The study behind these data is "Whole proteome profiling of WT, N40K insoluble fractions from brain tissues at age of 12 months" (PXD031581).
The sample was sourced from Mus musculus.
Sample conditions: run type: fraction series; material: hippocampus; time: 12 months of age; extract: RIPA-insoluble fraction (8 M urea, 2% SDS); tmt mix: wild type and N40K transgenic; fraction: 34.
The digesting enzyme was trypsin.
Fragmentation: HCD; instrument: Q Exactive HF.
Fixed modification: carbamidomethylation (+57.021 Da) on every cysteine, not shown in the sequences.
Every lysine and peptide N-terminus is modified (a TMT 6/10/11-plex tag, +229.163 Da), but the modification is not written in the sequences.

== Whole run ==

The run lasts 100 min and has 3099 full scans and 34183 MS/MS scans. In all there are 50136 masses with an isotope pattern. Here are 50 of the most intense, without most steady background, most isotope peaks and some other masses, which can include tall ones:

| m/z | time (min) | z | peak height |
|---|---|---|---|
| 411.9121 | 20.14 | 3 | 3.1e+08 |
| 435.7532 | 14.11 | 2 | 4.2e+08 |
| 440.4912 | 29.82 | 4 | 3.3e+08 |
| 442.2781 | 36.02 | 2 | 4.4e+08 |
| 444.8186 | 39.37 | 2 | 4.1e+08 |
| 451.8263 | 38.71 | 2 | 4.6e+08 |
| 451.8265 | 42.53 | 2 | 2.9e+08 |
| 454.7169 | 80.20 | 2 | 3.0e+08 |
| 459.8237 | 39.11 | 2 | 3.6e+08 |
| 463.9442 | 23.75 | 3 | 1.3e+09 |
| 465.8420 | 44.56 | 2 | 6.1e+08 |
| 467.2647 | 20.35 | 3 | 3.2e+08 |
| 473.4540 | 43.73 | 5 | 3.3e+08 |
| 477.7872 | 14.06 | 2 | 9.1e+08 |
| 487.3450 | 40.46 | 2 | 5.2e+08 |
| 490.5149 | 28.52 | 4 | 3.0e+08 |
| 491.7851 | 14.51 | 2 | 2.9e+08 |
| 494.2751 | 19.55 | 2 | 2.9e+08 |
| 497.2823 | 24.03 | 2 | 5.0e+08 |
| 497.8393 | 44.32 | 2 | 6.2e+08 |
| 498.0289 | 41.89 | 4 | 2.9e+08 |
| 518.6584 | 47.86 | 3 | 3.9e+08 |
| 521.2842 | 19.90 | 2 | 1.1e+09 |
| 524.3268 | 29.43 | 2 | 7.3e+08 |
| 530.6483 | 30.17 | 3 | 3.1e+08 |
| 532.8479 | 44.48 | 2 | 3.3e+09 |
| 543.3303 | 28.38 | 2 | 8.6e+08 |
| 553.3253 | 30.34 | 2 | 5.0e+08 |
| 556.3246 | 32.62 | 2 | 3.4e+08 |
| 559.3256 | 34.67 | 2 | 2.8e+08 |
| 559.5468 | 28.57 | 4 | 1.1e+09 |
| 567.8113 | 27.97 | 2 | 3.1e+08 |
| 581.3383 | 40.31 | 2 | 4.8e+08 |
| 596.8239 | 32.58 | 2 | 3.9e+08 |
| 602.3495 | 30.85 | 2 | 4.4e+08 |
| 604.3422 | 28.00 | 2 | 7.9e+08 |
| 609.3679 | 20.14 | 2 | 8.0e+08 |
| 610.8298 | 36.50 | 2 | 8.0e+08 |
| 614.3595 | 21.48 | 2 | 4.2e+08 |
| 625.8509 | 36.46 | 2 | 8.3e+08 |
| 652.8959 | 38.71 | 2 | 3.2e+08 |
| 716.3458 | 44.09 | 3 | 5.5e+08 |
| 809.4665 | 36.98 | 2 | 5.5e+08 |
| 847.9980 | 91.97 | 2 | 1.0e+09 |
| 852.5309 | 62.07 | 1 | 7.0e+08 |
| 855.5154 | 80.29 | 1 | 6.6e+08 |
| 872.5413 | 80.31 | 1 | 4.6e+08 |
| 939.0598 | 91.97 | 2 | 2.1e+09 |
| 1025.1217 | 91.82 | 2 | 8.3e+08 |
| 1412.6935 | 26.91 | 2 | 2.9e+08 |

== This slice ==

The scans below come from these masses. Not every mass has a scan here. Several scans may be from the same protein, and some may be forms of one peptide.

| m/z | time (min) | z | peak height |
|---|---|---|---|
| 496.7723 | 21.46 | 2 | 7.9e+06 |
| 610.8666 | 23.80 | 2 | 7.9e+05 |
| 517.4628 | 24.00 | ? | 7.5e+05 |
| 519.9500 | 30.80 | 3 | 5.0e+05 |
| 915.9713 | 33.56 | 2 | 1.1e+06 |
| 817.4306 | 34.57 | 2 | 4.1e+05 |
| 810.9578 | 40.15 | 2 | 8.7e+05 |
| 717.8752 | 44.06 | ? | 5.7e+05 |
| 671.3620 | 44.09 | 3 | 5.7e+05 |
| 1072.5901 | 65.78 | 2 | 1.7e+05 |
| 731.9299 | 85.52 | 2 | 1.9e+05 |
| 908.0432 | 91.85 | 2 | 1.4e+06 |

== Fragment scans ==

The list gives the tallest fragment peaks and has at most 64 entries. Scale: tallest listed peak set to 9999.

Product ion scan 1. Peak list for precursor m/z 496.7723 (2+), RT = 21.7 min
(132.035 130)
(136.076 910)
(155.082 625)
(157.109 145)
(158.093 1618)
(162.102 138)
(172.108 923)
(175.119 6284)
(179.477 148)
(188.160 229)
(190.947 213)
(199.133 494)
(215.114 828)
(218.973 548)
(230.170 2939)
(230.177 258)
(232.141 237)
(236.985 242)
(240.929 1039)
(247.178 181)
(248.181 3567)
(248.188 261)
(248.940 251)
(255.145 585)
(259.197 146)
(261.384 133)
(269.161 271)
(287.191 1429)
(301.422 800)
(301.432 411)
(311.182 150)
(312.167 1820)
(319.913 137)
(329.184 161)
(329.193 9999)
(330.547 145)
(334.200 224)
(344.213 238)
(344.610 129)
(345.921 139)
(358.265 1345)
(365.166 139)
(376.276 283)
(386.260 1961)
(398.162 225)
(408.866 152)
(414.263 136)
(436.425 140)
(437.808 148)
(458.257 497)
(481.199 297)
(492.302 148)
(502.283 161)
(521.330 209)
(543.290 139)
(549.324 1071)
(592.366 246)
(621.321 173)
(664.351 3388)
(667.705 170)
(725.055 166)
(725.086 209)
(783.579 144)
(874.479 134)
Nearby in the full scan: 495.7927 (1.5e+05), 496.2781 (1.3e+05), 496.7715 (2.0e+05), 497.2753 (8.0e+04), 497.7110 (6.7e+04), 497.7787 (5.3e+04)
Peptide matches:
- GVYDPGR, probability 0.95
From: RING finger protein 11 (Rnf11, Q9QYK7)
Labelled peaks:
175.119 → y1
232.141 → y2
329.193 → y3
287.191 → b1
386.260 → b2
549.324 → b3
664.351 → b4
157.109 → y1-H2O
158.093 → y1-NH3
215.114 → y2-NH3
311.182 → y3-H2O
312.167 → y3-NH3
259.197 → a1
358.265 → a2
521.330 → a3
155.082 → int. PG
136.076 → Y immonium
230.170 → whole tag

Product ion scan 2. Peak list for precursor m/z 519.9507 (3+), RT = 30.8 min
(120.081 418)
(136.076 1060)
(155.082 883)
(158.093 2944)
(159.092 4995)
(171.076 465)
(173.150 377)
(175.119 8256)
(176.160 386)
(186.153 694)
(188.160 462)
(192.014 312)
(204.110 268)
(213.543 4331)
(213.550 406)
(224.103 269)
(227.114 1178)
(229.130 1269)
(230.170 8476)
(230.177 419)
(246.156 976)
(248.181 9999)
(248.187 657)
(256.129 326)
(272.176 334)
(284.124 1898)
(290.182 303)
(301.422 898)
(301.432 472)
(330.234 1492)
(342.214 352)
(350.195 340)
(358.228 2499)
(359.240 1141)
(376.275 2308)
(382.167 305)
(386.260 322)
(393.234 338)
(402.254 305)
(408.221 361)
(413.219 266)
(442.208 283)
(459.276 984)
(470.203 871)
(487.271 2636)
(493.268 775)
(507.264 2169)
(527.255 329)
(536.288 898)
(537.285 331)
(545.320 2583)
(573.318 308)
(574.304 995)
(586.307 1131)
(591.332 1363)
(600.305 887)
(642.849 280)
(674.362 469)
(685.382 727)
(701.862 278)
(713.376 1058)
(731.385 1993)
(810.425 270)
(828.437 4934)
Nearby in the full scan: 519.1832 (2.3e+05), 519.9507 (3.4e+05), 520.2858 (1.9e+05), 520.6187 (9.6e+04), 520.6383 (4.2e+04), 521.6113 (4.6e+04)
Peptide matches:
- QESRPGEWLAR, probability 0.99
From: Protein HTATIP2 (Htatip2, Q9Z2G9)
Labelled peaks:
175.119 → y1
246.156 → y2
359.240 → y3
545.320 → y4
674.362 → y5
731.385 → y6
828.437 → y7
536.288 → y9^2
358.228 → b1
487.271 → b2
574.304 → b3
507.264 → b7^2
600.305 → b8^2
158.093 → y1-NH3
229.130 → y2-NH3
342.214 → y3-NH3
713.376 → b4-NH3
810.425 → b5-NH3
330.234 → a1
459.276 → a2
155.082 → int. PG
284.124 → int. PGE
470.203 → int. PGEW
159.092 → W immonium
230.170 → whole tag

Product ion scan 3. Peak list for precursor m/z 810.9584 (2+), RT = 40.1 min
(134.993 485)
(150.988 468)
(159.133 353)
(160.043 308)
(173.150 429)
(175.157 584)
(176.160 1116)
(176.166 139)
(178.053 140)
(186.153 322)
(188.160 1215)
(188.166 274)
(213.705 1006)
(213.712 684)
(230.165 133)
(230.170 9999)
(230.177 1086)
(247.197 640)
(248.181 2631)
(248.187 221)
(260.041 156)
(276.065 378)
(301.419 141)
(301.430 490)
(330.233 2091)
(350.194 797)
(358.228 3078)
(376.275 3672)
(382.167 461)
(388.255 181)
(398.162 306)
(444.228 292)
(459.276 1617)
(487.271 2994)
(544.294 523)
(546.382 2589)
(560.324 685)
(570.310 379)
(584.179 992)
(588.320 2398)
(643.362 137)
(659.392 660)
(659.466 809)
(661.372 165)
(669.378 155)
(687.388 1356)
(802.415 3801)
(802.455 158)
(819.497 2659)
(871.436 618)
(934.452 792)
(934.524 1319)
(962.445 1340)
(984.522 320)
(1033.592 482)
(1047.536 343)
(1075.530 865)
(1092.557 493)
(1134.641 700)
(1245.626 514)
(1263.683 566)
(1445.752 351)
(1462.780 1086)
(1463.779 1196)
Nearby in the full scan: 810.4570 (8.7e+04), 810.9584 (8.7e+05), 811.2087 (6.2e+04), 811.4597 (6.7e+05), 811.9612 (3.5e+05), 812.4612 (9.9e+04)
Peptide matches:
- QETVECLRK, probability 0.90
From: Calcium/calmodulin-dependent protein kinase type II subunit gamma (Camk2g, Q923T9)
Labelled peaks:
376.275 → y1
934.524 → y5
1033.592 → y6
1134.641 → y7
1263.683 → y8
358.228 → b1
487.271 → b2
588.320 → b3
687.388 → b4
1245.626 → b8
570.310 → b3-H2O
669.378 → b4-H2O
330.233 → a1
459.276 → a2
560.324 → a3
659.392 → a4
802.455 → prec-NH3^2
230.170 → whole tag

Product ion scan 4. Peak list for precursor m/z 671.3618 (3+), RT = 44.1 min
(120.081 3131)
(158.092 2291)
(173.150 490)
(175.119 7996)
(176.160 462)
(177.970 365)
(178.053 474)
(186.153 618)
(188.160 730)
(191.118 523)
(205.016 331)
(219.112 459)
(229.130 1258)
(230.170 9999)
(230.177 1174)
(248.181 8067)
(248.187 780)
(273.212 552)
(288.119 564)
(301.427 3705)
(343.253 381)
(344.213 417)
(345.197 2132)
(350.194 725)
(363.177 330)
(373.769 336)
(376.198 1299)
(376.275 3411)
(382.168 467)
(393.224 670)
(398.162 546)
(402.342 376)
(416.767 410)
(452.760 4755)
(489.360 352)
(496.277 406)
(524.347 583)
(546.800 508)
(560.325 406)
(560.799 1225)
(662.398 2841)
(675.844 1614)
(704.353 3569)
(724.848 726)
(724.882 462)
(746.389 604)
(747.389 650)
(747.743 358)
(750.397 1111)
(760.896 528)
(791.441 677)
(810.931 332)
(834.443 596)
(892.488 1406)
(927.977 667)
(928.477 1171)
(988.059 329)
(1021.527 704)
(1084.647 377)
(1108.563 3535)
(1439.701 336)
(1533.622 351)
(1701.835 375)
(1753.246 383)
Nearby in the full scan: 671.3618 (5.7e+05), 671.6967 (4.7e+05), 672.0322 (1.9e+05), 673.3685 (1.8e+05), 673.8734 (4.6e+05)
Peptide matches:
- DKSDSETEGLVFAR, probability 0.99
From: Erythrocyte membrane protein band 4.1 like 1 (Epb41l1, E9PV14)
Labelled peaks:
175.119 → y1
393.224 → y3
662.398 → y6
791.441 → y7
892.488 → y8
1021.527 → y9
1108.563 → y10
834.443 → y13^2
345.197 → b1
452.760 → b4^2
496.277 → b5^2
560.799 → b6^2
675.844 → b8^2
704.353 → b9^2
760.896 → b10^2
158.092 → y1-NH3
229.130 → y2-NH3
376.198 → y3-NH3
191.118 → int. FA-CO
219.112 → int. FA
288.119 → int. TEG
560.325 → int. KSD
120.081 → F immonium
230.170 → whole tag

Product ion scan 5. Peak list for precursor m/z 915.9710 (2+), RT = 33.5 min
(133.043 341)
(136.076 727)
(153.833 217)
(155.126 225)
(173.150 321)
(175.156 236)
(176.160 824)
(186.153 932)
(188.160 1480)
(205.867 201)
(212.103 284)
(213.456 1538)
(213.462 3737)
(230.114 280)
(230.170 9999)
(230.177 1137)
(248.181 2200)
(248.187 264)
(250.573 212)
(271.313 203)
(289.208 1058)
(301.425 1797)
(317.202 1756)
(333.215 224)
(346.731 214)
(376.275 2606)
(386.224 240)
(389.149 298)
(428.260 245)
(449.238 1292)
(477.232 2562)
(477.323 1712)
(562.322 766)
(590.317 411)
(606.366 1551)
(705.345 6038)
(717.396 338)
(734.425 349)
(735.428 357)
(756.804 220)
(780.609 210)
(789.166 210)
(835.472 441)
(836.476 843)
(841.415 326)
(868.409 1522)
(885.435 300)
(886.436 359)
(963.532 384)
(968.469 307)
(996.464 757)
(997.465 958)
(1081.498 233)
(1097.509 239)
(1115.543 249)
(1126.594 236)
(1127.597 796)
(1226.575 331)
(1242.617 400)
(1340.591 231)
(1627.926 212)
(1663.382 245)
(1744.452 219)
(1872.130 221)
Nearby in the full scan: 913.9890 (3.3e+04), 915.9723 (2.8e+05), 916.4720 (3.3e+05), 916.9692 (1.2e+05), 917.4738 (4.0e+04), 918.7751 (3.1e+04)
Peptide matches:
- SCLDYQTQETK, probability 0.99
From: A-kinase anchor protein 10, mitochondrial (Akap10, O88845)
Labelled peaks:
376.275 → y1
477.323 → y2
606.366 → y3
734.425 → y4
835.472 → y5
963.532 → y6
1126.594 → y7
317.202 → b1
477.232 → b2
590.317 → b3
705.345 → b4
868.409 → b5
996.464 → b6
1097.509 → b7
717.396 → y4-NH3
289.208 → a1
449.238 → a2
562.322 → a3
968.469 → a6
212.103 → int. QT-H2O
230.114 → int. QT
389.149 → int. CLD
133.043 → C(cam) immonium
136.076 → Y immonium
230.170 → whole tag

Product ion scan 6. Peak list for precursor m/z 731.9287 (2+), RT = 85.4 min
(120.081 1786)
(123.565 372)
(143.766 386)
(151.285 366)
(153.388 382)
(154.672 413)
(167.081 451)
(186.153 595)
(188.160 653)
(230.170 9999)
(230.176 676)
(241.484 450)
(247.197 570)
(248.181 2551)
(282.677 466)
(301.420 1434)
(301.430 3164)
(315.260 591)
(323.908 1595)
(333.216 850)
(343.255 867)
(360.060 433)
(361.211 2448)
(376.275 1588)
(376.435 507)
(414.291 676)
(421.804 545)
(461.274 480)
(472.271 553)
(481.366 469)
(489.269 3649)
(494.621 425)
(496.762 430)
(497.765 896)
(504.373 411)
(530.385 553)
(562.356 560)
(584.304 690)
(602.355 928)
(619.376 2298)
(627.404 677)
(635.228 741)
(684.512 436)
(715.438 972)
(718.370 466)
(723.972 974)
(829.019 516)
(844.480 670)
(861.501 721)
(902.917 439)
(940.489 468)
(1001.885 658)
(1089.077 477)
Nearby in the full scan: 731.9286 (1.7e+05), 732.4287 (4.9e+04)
Peptide matches:
- MQILEGWK, probability 0.99
From: NAD(P)H dehydrogenase [quinone] 1 (Nqo1, Q64669)
Labelled peaks:
376.275 → y1
562.356 → y2
619.376 → y3
861.501 → y5
361.211 → b1
489.269 → b2
602.355 → b3
715.438 → b4
844.480 → b5
333.216 → a1
461.274 → a2
230.170 → whole tag

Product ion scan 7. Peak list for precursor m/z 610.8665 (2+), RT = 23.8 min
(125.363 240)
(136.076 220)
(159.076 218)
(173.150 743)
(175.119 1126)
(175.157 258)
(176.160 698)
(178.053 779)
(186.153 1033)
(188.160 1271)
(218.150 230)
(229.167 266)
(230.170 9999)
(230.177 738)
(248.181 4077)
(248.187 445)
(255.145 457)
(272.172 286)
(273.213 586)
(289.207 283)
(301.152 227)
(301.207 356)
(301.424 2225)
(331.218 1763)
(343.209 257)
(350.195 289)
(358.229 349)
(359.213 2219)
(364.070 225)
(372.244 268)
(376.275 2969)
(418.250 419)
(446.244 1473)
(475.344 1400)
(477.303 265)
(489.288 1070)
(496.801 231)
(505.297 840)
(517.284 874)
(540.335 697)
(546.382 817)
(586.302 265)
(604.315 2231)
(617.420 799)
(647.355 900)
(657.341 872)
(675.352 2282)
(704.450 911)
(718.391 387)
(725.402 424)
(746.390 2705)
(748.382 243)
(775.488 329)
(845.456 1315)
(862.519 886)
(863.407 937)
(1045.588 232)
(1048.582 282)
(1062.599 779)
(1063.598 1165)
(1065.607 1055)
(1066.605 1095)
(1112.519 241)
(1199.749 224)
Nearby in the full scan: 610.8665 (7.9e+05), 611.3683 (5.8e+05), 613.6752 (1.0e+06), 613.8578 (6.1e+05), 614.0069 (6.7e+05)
Peptide matches:
- ESASAAVK, probability 0.99
From: DNA (cytosine-5)-methyltransferase 1 (Dnmt1, P13864)
Labelled peaks:
376.275 → y1
475.344 → y2
546.382 → y3
617.420 → y4
704.450 → y5
775.488 → y6
862.519 → y7
359.213 → b1
446.244 → b2
517.284 → b3
604.315 → b4
675.352 → b5
746.390 → b6
845.456 → b7
586.302 → b4-H2O
657.341 → b5-H2O
331.218 → a1
418.250 → a2
489.288 → a3
647.355 → a5
718.391 → a6
159.076 → int. SA
301.152 → int. ASAA
230.170 → whole tag

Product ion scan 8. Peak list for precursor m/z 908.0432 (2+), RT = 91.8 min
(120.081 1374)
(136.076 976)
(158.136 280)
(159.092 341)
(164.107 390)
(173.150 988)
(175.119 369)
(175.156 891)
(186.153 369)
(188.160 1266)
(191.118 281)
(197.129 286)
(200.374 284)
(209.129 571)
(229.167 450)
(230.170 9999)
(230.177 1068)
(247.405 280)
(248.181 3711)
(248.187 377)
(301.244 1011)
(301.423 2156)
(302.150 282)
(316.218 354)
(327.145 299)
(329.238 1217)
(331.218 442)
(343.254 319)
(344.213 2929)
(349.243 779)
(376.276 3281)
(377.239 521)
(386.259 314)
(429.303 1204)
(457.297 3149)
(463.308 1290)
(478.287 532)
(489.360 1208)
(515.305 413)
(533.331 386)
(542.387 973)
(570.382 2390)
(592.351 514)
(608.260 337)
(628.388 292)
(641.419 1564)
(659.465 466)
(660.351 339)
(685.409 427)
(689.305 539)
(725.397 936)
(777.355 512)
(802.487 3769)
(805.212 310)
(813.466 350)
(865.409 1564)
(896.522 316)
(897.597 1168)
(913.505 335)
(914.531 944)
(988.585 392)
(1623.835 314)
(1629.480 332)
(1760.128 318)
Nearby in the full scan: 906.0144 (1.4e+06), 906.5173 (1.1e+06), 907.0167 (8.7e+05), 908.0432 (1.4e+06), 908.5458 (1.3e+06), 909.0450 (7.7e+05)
Peptide matches:
- NLIAWSVPLESK, probability 0.99
From: S phase cyclin A-associated protein in the ER (Scaper, F8VQ70)
Labelled peaks:
376.276 → y1
463.308 → y2
592.351 → y3
802.487 → y5
988.585 → y7
344.213 → b1
457.297 → b2
570.382 → b3
641.419 → b4
914.531 → b6
896.522 → b6-H2O
316.218 → a1
429.303 → a2
542.387 → a3
159.092 → W immonium
230.170 → whole tag

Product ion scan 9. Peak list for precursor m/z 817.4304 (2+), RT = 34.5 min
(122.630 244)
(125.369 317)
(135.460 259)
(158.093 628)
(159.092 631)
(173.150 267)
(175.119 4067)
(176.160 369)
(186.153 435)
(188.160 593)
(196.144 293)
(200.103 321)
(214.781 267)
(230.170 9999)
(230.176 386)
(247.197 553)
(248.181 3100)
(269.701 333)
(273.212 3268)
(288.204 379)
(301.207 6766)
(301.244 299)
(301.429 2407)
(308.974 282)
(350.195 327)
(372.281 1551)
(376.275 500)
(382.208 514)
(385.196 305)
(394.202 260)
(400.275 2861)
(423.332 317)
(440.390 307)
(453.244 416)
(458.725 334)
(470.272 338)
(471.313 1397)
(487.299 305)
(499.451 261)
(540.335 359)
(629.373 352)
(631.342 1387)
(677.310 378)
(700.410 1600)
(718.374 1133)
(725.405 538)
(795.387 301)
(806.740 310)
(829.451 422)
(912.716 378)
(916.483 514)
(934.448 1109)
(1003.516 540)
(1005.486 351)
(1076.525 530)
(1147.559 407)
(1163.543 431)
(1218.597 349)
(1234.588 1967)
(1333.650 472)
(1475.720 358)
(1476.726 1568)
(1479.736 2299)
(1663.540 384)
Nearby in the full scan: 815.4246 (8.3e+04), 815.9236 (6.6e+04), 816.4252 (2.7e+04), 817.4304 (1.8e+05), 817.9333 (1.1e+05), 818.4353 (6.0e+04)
Peptide matches:
- AVACSSEAAAAQLR, probability 0.99
From: F-BAR domain only protein 1 (Fcho1, Q8K285)
Labelled peaks:
175.119 → y1
288.204 → y2
487.299 → y4
629.373 → y6
700.410 → y7
829.451 → y8
916.483 → y9
1003.516 → y10
1163.543 → y11
1234.588 → y12
1333.650 → y13
301.207 → b1
400.275 → b2
471.313 → b3
631.342 → b4
718.374 → b5
934.448 → b7
1005.486 → b8
1076.525 → b9
1147.559 → b10
1218.597 → b11
158.093 → y1-NH3
470.272 → y4-NH3
273.212 → a1
372.281 → a2
200.103 → int. AQ
230.170 → whole tag

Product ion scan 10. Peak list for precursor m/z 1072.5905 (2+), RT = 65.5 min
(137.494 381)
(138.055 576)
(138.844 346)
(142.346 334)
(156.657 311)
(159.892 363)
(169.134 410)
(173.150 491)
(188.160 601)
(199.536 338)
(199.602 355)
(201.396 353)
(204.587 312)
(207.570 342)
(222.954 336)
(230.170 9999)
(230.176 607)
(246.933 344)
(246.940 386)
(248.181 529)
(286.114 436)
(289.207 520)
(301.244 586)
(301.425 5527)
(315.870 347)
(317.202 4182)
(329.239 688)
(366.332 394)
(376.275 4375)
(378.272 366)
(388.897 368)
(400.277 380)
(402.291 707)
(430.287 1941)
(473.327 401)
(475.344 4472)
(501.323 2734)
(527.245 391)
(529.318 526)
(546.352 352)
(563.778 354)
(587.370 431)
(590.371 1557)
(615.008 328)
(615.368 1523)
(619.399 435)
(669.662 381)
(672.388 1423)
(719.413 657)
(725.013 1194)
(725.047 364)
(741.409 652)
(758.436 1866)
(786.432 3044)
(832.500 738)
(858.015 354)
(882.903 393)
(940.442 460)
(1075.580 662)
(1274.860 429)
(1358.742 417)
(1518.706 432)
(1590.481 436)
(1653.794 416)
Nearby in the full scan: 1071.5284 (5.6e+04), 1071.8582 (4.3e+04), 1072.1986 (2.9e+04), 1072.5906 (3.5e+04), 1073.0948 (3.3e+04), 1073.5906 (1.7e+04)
Peptide matches:
- SIANGNPVSNELEDVK, probability 0.99
From: Isoform 2 of Sodium/potassium/calcium exchanger 4 (Slc24a4, Q8CGQ8-2) (or a close relative)
Labelled peaks:
376.275 → y1
475.344 → y2
590.371 → y3
719.413 → y4
832.500 → y5
1075.580 → y7
1358.742 → y10
317.202 → b1
430.287 → b2
501.323 → b3
615.368 → b4
672.388 → b5
786.432 → b6
289.207 → a1
402.291 → a2
473.327 → a3
587.370 → a4
758.436 → a6
286.114 → int. NGN
527.245 → int. PVSNE
230.170 → whole tag

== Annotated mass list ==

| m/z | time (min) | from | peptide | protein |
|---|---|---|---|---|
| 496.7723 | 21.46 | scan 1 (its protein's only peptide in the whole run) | GVYDPGR | Rnf11 (rests on one peptide) |
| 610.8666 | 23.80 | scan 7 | ESASAAVK | Dnmt1 |
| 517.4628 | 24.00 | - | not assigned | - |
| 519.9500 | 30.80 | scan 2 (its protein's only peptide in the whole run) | QESRPGEWLAR | Htatip2 (rests on one peptide) |
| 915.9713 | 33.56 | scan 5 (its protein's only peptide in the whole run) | SCLDYQTQETK | Akap10 (rests on one peptide) |
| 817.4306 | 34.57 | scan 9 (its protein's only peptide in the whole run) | AVACSSEAAAAQLR | Fcho1 (rests on one peptide) |
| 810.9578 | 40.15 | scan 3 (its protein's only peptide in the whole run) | QETVECLRK | Camk2g (rests on one peptide) |
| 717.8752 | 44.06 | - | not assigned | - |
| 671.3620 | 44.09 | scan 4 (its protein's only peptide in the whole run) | DKSDSETEGLVFAR | Epb41l1 (rests on one peptide) |
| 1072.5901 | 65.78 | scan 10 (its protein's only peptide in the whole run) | SIANGNPVSNELEDVK | Slc24a4 (or a close relative) (rests on one peptide) |
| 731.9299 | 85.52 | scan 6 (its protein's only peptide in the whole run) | MQILEGWK | Nqo1 (rests on one peptide) |
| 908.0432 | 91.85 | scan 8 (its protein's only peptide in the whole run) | NLIAWSVPLESK | Scaper (rests on one peptide) |